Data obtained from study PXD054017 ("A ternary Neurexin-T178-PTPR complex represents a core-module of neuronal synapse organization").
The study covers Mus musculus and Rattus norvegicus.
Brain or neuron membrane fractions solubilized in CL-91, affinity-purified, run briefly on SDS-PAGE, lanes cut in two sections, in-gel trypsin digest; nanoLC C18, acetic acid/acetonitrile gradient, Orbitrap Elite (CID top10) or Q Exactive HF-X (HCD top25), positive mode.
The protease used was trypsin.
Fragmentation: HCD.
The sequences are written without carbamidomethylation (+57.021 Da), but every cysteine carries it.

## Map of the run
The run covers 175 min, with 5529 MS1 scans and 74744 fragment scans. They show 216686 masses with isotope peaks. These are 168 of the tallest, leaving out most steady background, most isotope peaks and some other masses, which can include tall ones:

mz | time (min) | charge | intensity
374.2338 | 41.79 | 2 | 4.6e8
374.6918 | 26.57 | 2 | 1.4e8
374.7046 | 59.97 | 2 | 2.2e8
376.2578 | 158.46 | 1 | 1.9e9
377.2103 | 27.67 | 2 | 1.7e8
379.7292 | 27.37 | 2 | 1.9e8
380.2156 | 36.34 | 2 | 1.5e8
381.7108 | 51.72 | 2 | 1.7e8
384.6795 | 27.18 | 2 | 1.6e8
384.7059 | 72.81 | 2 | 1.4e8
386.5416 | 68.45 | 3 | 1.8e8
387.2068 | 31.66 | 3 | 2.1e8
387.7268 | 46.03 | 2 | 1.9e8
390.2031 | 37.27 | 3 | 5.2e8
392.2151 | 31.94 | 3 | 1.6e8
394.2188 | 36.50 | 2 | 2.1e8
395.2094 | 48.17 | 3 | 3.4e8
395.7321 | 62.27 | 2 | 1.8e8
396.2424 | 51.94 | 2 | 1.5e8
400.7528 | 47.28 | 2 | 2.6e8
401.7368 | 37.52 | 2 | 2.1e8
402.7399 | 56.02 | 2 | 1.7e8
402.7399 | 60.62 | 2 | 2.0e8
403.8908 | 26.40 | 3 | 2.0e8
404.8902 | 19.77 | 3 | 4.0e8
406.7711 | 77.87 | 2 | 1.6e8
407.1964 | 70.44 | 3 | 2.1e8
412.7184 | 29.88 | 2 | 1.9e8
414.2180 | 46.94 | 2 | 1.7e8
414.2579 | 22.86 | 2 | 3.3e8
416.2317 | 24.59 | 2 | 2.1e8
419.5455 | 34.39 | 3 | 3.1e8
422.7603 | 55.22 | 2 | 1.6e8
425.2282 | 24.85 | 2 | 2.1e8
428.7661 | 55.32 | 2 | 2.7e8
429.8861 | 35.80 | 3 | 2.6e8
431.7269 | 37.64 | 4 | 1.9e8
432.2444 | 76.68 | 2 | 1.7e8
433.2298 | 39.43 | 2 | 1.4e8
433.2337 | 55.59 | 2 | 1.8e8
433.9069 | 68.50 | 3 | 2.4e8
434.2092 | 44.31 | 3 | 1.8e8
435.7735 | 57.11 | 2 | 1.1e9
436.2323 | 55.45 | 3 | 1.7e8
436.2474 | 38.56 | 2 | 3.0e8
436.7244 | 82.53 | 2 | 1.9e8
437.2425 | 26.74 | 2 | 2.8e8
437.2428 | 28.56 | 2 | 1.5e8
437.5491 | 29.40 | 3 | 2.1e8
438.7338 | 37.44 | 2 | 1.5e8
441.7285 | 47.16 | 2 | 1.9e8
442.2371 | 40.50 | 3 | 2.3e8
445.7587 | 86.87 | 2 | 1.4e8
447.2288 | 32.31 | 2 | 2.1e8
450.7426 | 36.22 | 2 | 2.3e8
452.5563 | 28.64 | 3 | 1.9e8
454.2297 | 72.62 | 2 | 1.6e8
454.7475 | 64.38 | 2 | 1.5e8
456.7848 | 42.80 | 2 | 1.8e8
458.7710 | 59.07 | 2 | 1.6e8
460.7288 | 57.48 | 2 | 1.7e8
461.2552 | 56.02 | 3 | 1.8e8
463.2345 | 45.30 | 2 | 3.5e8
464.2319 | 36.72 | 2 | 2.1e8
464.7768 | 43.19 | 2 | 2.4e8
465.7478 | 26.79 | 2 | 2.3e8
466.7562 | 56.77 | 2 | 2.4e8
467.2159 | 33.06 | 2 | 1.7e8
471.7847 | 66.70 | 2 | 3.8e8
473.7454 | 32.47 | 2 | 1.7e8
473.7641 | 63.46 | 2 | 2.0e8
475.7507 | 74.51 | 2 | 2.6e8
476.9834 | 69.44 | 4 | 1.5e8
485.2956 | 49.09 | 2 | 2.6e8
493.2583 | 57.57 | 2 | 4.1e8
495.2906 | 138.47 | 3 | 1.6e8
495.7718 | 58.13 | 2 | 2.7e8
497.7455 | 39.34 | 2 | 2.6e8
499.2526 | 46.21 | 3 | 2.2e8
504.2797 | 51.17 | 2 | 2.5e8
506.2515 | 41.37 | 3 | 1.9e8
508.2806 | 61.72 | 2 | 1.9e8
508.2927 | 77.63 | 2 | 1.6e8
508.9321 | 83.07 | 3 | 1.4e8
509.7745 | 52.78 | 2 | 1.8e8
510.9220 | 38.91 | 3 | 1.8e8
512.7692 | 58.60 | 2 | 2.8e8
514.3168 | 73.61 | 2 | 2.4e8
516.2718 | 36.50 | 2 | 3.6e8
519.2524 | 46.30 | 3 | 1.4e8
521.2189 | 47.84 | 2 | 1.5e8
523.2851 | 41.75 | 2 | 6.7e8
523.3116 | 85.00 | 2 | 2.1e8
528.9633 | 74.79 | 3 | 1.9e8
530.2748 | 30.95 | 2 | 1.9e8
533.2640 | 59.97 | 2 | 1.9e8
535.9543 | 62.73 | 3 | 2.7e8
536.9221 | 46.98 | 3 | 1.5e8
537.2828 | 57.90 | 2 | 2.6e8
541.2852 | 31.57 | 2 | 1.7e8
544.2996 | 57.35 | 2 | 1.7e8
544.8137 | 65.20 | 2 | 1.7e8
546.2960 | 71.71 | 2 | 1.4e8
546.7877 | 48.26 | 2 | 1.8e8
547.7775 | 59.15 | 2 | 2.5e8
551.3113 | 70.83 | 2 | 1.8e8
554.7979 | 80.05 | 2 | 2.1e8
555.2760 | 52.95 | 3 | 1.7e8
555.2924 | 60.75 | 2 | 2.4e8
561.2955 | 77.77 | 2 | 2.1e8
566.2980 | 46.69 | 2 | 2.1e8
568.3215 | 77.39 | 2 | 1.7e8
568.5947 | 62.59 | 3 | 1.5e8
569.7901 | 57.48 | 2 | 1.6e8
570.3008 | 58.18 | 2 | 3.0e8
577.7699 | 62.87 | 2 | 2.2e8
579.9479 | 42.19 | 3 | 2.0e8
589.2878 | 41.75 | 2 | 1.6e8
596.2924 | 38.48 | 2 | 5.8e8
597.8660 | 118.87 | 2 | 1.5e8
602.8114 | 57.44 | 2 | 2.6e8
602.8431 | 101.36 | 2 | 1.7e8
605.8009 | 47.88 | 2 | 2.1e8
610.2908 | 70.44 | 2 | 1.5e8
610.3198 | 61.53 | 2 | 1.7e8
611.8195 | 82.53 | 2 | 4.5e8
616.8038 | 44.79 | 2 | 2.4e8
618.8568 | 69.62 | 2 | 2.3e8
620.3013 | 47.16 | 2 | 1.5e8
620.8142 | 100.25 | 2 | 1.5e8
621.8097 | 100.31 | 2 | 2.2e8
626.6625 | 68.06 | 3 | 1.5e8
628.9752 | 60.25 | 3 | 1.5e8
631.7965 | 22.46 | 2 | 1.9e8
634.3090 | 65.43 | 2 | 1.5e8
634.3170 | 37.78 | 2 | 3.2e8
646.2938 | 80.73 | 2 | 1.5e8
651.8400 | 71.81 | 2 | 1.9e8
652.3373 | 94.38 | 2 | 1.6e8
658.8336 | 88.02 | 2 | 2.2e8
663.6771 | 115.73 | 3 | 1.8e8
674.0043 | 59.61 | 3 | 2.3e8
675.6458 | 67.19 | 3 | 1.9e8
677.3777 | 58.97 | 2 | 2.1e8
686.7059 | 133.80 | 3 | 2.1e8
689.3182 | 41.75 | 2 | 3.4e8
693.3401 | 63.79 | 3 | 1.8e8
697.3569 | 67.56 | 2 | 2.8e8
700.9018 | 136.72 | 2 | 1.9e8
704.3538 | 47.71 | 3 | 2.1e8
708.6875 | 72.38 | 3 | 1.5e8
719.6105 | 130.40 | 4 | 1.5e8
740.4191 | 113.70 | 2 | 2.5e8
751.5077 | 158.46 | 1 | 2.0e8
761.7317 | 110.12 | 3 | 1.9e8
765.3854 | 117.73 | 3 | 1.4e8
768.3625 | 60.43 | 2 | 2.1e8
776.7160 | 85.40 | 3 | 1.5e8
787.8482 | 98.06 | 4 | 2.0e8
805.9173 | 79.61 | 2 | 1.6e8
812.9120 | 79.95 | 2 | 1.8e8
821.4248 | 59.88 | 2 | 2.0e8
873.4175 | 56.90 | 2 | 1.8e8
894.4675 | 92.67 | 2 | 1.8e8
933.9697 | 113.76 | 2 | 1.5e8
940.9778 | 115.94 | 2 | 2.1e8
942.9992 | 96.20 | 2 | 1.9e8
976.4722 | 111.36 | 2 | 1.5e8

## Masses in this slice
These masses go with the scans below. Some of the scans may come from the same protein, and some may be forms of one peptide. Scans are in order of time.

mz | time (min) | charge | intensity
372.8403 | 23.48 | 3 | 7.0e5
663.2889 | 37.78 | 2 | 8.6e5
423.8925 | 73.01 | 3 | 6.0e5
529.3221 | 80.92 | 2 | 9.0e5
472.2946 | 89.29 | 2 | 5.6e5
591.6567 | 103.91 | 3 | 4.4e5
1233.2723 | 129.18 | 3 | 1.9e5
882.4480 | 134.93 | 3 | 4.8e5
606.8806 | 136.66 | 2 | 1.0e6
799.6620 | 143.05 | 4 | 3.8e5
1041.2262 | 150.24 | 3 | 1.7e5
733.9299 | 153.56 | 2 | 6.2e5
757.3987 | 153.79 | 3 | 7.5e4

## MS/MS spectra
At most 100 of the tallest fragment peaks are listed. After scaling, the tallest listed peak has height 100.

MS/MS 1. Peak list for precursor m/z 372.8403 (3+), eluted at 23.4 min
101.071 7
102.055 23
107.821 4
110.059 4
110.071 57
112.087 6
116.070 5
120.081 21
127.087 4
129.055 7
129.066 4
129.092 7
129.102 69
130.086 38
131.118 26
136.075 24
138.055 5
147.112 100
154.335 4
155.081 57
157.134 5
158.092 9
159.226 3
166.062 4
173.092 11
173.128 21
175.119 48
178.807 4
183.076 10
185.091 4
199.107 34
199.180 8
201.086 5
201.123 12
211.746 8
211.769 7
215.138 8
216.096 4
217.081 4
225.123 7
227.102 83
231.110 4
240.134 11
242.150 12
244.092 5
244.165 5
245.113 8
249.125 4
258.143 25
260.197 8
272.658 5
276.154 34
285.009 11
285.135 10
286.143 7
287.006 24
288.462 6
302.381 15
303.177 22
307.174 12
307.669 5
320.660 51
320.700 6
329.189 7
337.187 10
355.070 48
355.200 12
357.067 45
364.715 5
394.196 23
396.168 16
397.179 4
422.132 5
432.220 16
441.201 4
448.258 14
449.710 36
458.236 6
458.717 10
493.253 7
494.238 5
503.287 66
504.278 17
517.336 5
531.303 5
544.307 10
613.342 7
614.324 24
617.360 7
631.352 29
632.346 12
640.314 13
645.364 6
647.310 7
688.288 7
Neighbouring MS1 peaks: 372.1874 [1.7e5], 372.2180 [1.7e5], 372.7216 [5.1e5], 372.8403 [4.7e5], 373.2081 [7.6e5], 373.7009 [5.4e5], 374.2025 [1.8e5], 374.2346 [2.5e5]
Likeliest peptide: EAEFHAEQR, 0.99
Fragment matches:
y1 175.119
y2 303.177
y3 432.220
y5 640.314
y5++ 320.660
y6++ 394.196
y7++ 458.717
y8++ 494.238
b2 201.086
y1-NH3 158.092
y7-H2O++ 449.710
b2-H2O 183.076
a1 102.055
a2 173.092
imm(Q) 101.071
imm(H) 110.071
imm(R-NH3) 112.087
imm(F) 120.081

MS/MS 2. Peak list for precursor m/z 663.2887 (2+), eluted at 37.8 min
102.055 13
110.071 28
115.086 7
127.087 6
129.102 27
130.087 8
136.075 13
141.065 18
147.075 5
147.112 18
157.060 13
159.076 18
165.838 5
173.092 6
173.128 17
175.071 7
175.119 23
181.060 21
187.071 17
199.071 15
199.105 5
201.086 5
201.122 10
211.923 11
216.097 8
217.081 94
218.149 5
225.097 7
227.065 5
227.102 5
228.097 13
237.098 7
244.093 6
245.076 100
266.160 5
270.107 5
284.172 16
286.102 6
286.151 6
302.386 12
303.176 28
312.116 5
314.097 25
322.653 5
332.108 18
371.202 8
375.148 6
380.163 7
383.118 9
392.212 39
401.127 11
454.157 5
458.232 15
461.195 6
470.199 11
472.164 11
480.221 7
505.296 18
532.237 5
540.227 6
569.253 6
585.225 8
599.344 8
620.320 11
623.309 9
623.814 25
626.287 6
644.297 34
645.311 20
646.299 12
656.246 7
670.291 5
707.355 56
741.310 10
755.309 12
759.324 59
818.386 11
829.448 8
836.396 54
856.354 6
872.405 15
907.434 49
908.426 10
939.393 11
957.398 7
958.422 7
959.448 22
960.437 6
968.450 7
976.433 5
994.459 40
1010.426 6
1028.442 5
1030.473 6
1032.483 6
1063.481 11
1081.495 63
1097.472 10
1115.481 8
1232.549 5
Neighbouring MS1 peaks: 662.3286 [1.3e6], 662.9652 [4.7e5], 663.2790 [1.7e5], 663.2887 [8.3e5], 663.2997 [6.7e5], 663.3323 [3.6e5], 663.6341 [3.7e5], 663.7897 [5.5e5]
Likeliest peptide: DESSAESDISSAK, 0.99
Fragment matches:
y1 147.112
y2 218.149
y4 392.212
y5 505.296
y6 620.320
y7 707.355
y8 836.396
y9 907.434
y10 994.459
y11 1081.495
b2 245.076
b3 332.108
y1-H2O 129.102
y1-NH3 130.087
y2-NH3 201.122
y8-H2O 818.386
y11-H2O 1063.481
b2-H2O 227.065
b3-H2O 314.097
b4-H2O 401.127
b5-H2O 472.164
a2 217.081
SA-H2O internal 141.065
SS-CO internal 147.075
SS-H2O internal 157.060
SA internal 159.076
AE-CO internal 173.092
SS internal 175.071
AE internal 201.086
ESSA internal 375.148
imm(E) 102.055
y9 13C 908.426

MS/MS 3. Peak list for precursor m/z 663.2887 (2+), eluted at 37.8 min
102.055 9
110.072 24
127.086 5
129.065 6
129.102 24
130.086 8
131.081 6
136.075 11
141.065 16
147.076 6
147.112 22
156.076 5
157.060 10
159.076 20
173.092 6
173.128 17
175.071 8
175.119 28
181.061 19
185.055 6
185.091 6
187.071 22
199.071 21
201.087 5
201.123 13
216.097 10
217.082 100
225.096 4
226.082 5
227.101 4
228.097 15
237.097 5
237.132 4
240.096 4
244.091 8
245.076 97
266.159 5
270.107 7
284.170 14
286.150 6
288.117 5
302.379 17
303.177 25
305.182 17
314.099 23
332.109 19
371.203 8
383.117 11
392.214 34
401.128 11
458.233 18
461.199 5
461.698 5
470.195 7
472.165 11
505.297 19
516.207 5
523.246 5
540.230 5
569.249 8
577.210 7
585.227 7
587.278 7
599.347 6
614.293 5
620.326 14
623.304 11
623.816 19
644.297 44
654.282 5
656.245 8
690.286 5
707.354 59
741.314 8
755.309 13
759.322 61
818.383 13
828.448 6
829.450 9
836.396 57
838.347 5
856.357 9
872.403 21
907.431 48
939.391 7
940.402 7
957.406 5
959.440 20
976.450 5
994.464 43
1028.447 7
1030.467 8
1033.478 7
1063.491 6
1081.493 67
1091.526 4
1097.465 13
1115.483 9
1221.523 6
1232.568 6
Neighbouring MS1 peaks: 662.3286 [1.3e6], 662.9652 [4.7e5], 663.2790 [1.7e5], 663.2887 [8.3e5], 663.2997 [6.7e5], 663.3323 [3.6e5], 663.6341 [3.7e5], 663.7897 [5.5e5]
Same precursor as scan 2 and at about the same time. The peaks in common include scan 2's y4, y5, y6, y7, y8, y9, y10 and y11.
Likeliest peptide: DESSAESDISSAK, 0.99
Fragment matches:
y1 147.112
y3 305.182
y4 392.214
y5 505.297
y6 620.326
y7 707.354
y8 836.396
y9 907.431
y10 994.464
y11 1081.493
b2 245.076
b3 332.109
y1-H2O 129.102
y1-NH3 130.086
y2-NH3 201.123
y8-H2O 818.383
y10-H2O 976.450
y11-H2O 1063.491
b3-H2O 314.099
b4-H2O 401.128
b5-H2O 472.165
a2 217.082
precursor-H2O++ 654.282
SA-CO internal 131.081
SA-H2O internal 141.065
SS-CO internal 147.076
SS-H2O internal 157.060
SA internal 159.076
AE-CO internal 173.092
SS internal 175.071
AE internal 201.087
SAE-H2O internal 270.107
SAE internal 288.117
imm(E) 102.055

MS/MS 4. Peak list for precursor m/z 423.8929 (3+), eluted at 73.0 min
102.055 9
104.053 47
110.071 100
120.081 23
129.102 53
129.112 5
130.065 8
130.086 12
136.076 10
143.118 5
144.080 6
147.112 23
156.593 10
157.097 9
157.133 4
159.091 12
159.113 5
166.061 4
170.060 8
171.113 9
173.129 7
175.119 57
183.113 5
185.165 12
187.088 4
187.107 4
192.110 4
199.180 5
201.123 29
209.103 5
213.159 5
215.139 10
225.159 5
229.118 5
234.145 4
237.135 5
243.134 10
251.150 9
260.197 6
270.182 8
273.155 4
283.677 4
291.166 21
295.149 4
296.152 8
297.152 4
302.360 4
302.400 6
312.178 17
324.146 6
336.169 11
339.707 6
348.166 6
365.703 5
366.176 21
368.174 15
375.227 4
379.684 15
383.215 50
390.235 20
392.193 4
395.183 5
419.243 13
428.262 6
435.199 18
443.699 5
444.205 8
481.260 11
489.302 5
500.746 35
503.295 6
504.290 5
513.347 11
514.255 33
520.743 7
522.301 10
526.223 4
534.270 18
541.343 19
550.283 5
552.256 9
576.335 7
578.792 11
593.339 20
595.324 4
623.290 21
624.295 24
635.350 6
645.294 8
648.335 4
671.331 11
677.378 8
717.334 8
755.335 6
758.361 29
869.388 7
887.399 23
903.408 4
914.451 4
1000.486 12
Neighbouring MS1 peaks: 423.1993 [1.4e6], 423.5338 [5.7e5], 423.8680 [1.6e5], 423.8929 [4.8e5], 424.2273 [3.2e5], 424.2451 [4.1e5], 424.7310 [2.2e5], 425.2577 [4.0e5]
Likeliest peptide: LGVLESHDMLR, 0.99
Fragment matches:
y1 175.119
y3 419.243
y4 534.270
y5 671.331
y5++ 336.169
y6 758.361
y6++ 379.684
y7 887.399
y7++ 444.205
y8 1000.486
y8++ 500.746
y9++ 550.283
y10++ 578.792
b2 171.113
b3 270.182
y7-H2O 869.388
y7-H2O++ 435.199
a2 143.118
imm(E) 102.055
imm(M) 104.053
imm(H) 110.071
imm(R) 129.112
Likely interfering peptide: MVHILTSVVGSK (3+, m/z 424.24): y1 147.112, y2 234.145, y3 291.166, b3 368.174, y4 390.235, b4 481.260, y5 489.302, y6 576.335, y7 677.378

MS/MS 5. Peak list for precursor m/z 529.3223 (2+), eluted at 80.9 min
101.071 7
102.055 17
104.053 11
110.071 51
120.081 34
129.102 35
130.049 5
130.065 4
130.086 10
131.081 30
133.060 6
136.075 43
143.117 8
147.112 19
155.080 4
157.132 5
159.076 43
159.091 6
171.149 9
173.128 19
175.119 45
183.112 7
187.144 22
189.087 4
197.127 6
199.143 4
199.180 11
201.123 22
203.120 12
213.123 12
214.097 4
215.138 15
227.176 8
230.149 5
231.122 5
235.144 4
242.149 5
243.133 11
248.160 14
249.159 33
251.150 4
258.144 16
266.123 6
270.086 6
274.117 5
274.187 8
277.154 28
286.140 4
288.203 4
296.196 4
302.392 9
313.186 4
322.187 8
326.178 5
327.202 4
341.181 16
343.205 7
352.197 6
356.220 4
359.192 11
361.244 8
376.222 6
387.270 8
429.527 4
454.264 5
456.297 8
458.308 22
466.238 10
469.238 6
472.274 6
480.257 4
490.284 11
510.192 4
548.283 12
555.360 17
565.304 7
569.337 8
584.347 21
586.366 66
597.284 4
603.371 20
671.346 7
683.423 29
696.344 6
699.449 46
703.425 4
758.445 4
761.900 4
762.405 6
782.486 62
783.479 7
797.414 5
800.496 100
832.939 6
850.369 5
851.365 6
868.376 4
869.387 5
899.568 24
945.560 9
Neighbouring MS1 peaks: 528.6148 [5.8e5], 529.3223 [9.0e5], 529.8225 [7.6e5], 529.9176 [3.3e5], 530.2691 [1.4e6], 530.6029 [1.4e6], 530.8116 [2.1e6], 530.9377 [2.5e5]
Likeliest peptide: SAVTIQALVR, 0.99
Fragment matches:
y1 175.119
y2 274.187
y3 387.270
y4 458.308
y5 586.366
y6 699.449
y7 800.496
y8 899.568
b2 159.076
b3 258.144
b4 359.192
b5 472.274
y5-NH3 569.337
y7-H2O 782.486
b4-H2O 341.181
b5-H2O 454.264
a2 131.081
a3 230.149
IQA internal 313.186
imm(Q) 101.071
y7-H2O 13C 783.479

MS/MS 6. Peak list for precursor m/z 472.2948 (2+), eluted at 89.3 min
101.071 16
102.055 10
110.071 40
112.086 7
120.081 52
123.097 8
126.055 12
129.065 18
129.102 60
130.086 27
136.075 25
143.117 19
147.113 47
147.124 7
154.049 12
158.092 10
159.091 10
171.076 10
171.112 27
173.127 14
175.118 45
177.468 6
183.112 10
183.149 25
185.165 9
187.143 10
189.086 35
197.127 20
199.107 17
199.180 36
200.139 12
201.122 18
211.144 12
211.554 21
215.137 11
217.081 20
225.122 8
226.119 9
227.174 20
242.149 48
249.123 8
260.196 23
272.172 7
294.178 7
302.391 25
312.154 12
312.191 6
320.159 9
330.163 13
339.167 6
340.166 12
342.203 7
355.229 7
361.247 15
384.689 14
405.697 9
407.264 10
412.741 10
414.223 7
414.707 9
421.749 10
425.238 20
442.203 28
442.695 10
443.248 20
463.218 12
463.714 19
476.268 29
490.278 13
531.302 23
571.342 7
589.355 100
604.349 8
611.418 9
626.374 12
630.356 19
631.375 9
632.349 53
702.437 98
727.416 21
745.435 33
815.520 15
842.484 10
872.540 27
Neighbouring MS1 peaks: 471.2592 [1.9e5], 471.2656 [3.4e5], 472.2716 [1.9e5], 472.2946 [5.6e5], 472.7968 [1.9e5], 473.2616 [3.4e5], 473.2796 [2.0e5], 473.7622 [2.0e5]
Likeliest peptide: AGLLLDTIK, 0.99
Fragment matches:
y1 147.113
y2 260.196
y3 361.247
y4 476.268
y5 589.355
y6 702.437
y7 815.520
y8 872.540
b2 129.065
b3 242.149
b4 355.229
y1-H2O 129.102
y1-NH3 130.086
y5-H2O 571.342
a2 101.071
LDT-H2O internal 312.154
LDT internal 330.163
LLD internal 342.203
LLDT internal 443.248

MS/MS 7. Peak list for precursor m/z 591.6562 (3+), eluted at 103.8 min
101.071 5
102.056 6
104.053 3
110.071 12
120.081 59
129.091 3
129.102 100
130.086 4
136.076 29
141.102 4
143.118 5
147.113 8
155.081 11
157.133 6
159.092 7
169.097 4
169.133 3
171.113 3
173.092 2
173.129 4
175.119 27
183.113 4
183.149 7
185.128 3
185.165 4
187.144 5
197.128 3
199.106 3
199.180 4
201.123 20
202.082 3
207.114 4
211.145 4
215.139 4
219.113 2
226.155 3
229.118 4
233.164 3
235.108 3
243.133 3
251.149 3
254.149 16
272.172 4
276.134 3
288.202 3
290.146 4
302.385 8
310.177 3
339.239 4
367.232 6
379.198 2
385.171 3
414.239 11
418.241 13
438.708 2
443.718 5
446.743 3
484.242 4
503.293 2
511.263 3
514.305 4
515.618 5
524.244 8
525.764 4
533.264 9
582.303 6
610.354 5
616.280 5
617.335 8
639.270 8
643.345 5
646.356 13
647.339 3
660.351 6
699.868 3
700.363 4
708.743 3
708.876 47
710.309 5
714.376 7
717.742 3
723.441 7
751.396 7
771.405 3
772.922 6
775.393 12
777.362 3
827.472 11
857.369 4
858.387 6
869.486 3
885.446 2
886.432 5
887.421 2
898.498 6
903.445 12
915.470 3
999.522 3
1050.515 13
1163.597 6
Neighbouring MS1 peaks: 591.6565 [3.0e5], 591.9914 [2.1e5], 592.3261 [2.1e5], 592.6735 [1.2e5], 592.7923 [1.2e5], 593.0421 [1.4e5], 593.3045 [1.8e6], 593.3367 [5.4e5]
Likeliest peptide: DLKPGVLFQELDKDR, 0.99
Fragment matches:
y1 175.119
y2 290.146
y3 418.241
y4 533.264
y5 646.356
y6 775.393
y7 903.445
y8 1050.515
y8++ 525.764
y9 1163.597
y9++ 582.303
y11++ 660.351
y12++ 708.876
y13++ 772.922
y13+++ 515.618
b2 229.118
b6 610.354
b7 723.441
y6-H2O++ 379.198
y7-H2O 885.446
y7-NH3 886.432
y7-NH3++ 443.718
y12-H2O++ 699.868
y12-NH3++ 700.363
a2 201.123
PGV internal 254.149
LKP internal 339.239
PGVL internal 367.232
PGVLF internal 514.305
imm(Q) 101.071
imm(E) 102.056
imm(F) 120.081
y7-NH3 13C 887.421

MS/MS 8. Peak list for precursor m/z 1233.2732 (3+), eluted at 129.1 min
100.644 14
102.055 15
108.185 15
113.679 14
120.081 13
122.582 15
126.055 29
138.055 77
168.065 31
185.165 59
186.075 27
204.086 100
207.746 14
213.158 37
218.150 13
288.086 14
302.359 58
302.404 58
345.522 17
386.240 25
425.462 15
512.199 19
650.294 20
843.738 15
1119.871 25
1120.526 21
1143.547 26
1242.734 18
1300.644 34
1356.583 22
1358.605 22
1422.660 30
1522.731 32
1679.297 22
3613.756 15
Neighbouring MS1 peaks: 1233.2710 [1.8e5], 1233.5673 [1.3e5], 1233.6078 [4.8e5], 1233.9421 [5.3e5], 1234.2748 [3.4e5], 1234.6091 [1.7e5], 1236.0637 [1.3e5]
Likeliest peptide: LVEPTDSLEDSLLSSRPEFILGPEGEEEENPAAK, 0.60
Fragment matches:
y2 218.150
y4 386.240
y12++ 650.294
y13 1356.583
y21++ 1143.547
b2 213.158
a2 185.165
imm(E) 102.055
imm(F) 120.081

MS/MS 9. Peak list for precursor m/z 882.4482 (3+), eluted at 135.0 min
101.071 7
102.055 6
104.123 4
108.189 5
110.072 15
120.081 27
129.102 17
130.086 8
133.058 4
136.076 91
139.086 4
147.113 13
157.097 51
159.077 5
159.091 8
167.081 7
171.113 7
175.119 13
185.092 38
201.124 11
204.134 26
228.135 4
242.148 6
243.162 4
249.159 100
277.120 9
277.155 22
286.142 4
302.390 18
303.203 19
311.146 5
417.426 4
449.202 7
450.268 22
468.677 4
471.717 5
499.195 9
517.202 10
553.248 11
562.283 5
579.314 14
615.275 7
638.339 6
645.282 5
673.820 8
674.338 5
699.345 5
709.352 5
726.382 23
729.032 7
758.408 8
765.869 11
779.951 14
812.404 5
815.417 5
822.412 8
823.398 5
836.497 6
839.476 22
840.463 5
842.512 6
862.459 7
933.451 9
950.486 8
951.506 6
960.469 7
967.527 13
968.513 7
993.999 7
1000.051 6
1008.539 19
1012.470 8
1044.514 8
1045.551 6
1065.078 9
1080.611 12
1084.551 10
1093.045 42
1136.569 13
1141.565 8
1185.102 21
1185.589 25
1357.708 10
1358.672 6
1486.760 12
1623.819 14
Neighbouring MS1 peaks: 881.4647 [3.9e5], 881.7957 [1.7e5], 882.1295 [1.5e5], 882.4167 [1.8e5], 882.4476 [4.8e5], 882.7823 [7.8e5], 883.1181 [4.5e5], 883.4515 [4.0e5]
Likeliest peptide: LYPSPTSYIHENYLQLFEFVGK, 0.99
Fragment matches:
y1 147.113
y2 204.134
y3 303.203
y4 450.268
y5 579.314
y6 726.382
y7 839.476
y8 967.527
y9 1080.611
y11 1357.708
y12 1486.760
y13 1623.819
y13++ 812.404
y15++ 950.486
y16++ 993.999
y17++ 1044.514
y18++ 1093.045
y19++ 1136.569
y20++ 1185.102
b2 277.155
b16++ 960.469
y1-H2O 129.102
y1-NH3 130.086
y5-NH3 562.283
y6-NH3 709.352
y18-NH3++ 1084.551
b10-H2O 1141.565
a2 249.159
VG internal 157.097
PS-H2O internal 167.081
PS internal 185.092
LQ internal 242.148
FE internal 277.120
SPT internal 286.142
PTSY internal 449.202
PTSYIH internal 699.345
imm(Q) 101.071
imm(E) 102.055
imm(H) 110.072
imm(F) 120.081
imm(Y) 136.076
y20++ 13C 1185.589

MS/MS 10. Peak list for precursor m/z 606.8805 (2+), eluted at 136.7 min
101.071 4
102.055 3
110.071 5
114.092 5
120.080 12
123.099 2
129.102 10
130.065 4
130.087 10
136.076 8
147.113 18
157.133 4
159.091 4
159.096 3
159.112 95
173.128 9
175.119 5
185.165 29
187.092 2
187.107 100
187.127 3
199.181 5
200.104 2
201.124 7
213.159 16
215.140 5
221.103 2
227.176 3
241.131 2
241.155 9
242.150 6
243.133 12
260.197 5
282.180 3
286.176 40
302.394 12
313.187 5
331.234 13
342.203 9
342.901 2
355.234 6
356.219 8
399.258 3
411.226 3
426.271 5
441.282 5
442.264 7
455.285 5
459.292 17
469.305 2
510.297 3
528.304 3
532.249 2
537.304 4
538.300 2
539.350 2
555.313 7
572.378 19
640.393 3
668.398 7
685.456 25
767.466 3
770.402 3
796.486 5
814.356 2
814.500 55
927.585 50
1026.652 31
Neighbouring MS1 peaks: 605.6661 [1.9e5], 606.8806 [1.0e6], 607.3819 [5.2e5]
Likeliest peptide: SVVLELLQALK, 0.99
Fragment matches:
y1 147.113
y2 260.197
y3 331.234
y4 459.292
y5 572.378
y6 685.456
y7 814.500
y8 927.585
y9 1026.652
b2 187.107
b3 286.176
b4 399.258
b5 528.304
y1-H2O 129.102
y1-NH3 130.087
y4-H2O 441.282
y4-NH3 442.264
y7-H2O 796.486
y8-H2O++ 455.285
b5-H2O 510.297
a2 159.112
VL-CO internal 185.165
LL-CO internal 199.181
QA internal 200.104
VL internal 213.159
LE-CO internal 215.140
LL internal 227.176
LQ internal 242.150
LE internal 243.133
LQA internal 313.187
VLE internal 342.203
LLQ internal 355.234
LEL internal 356.219
LLQA internal 426.271
LELL internal 469.305
imm(Q) 101.071
imm(E) 102.055

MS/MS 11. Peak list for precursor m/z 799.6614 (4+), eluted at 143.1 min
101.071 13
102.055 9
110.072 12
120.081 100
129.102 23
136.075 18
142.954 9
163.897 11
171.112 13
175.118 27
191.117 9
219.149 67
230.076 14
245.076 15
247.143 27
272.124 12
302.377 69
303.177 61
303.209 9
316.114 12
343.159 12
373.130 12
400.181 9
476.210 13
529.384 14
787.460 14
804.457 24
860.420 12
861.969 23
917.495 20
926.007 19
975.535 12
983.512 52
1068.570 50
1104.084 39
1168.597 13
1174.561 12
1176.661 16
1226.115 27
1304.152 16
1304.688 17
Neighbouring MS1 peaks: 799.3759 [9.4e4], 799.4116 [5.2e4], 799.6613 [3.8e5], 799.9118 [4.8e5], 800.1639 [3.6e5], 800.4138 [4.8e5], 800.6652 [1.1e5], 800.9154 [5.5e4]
Likeliest peptide: FVNDLGVDEAGIDQDGVFKEFLEEIIKR, 0.99
Fragment matches:
y1 175.118
y2 303.209
y4 529.384
y6 787.460
y9 1176.661
y13++ 804.457
y14++ 861.969
y15++ 926.007
y16++ 983.512
y18++ 1068.570
y19++ 1104.084
y20++ 1168.597
y21++ 1226.115
y23++ 1304.152
b2 247.143
b4 476.210
b8 860.420
y15-NH3++ 917.495
a2 219.149
LG internal 171.112
ND internal 230.076
DE internal 245.076
GVD internal 272.124
DEA internal 316.114
NDL internal 343.159
DEAG internal 373.130
NDLG internal 400.181
imm(Q) 101.071
imm(E) 102.055
imm(F) 120.081

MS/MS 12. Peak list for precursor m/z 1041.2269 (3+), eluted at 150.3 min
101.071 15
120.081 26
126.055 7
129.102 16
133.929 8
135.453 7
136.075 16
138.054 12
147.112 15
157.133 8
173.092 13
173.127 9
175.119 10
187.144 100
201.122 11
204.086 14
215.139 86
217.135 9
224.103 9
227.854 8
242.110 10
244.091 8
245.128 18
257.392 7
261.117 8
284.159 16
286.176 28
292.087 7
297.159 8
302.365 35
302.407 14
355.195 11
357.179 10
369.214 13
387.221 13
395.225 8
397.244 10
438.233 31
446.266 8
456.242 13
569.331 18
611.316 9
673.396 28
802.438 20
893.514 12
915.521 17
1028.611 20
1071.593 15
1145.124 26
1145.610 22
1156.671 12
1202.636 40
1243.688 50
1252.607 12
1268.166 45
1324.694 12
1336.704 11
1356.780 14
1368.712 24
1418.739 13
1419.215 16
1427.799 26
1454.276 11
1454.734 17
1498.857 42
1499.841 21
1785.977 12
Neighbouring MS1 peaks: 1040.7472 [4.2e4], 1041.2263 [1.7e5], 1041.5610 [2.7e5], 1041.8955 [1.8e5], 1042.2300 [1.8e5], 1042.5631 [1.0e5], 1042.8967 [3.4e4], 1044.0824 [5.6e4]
Likeliest peptide: TLATSLMDFNELSSIAALSQLLEGLNNKK, 0.90
Fragment matches:
y1 147.112
y6 673.396
y7 802.438
y8 915.521
y9 1028.611
y10 1156.671
y11 1243.688
y12 1356.780
y13 1427.799
y14 1498.857
y17 1785.977
y17++ 893.514
y20++ 1071.593
y21++ 1145.124
y22++ 1202.636
y23++ 1268.166
y24++ 1324.694
y26++ 1418.739
y27++ 1454.276
b2 215.139
b3 286.176
b4 387.221
y1-H2O 129.102
b4-H2O 369.214
b5-H2O 456.242
b6-H2O 569.331
a2 187.144
AT internal 173.092
SL-CO internal 173.127
SL internal 201.122
LM-CO internal 217.135
NE internal 244.091
LM internal 245.128
NEL internal 357.179
imm(Q) 101.071
imm(F) 120.081
y21++ 13C 1145.610
y14 13C 1499.841

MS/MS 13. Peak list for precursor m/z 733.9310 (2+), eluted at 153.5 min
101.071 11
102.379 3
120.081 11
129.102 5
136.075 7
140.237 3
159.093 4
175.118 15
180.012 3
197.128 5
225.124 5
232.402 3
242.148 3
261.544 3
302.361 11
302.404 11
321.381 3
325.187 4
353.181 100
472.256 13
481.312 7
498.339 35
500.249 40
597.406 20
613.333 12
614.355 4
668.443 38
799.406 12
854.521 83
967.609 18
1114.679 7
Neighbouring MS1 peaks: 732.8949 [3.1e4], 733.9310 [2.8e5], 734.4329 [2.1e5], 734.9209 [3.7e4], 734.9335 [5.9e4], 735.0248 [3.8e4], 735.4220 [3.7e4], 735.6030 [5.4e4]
Likeliest peptide: [Gln->pyro-Glu]-QLQFLWAVPLIR, 0.99
Fragment matches:
y1 175.118
y4 498.339
y5 597.406
y6 668.443
y7 854.521
y8 967.609
y9 1114.679
b2 225.124
b3 353.181
b4 500.249
b5 613.333
b6 799.406
y4-NH3 481.312
a2 197.128
a3 325.187
a4 472.256
LQ internal 242.148
imm(Q) 101.071
imm(F) 120.081
imm(W) 159.093

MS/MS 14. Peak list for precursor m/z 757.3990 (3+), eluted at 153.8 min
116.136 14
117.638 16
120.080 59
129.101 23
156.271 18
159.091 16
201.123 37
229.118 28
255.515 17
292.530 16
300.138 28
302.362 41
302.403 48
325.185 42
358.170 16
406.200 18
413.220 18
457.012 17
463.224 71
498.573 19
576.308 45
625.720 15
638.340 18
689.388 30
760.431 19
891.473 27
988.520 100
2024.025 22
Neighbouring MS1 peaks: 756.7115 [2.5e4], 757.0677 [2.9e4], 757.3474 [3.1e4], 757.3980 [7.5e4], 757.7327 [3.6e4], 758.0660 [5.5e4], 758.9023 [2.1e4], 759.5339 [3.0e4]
Likeliest peptide: DIIEYLSTSFLPMAILGSSGR, 0.90
Fragment matches:
y4 406.200
y5 463.224
y6 576.308
y7 689.388
y8 760.431
y9 891.473
y10 988.520
b2 229.118
y19-H2O 2024.025
a2 201.123
PMA internal 300.138
LPMA internal 413.220
imm(F) 120.080

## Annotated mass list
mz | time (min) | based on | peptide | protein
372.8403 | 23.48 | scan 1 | EAEFHAEQR | Unc79
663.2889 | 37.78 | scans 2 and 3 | DESSAESDISSAK | Unc79
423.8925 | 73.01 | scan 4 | LGVLESHDMLR | Ube3b
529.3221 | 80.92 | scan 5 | SAVTIQALVR | Ube3b
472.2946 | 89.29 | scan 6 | AGLLLDTIK | Unc79
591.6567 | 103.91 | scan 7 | DLKPGVLFQELDKDR | Ube3b
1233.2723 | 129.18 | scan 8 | LVEPTDSLEDSLLSSRPEFILGPEGEEEENPAAK (uncertain) | Unc79, if the peptide is right
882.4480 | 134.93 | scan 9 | LYPSPTSYIHENYLQLFEFVGK | Ube3b
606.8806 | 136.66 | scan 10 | SVVLELLQALK | Unc79
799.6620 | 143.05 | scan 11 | FVNDLGVDEAGIDQDGVFKEFLEEIIKR | Ube3b
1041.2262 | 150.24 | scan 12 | TLATSLMDFNELSSIAALSQLLEGLNNKK | Unc79
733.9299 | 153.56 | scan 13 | [Gln->pyro-Glu]-QLQFLWAVPLIR | Ube3b
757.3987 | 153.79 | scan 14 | DIIEYLSTSFLPMAILGSSGR | Unc79

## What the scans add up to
- Scans 1, 2, 3, 6, 10, 12 and 14: 6 peptides of Protein unc-79 homolog (Unc79, Q0KK59). These scans cover residues 192-212, 455-463, 1111-1119, 1291-1303, 2072-2100 and 2222-2232 of its 2596 residues. Scan 8 may belong here too.
- Scans 4, 5, 7, 9, 11 and 13: 6 peptides of Ubiquitin-protein ligase E3B (Ube3b, Q9ES34). These scans cover residues 32-41, 275-285, 384-395, 622-636, 716-743 and 761-782 of its 1070 residues.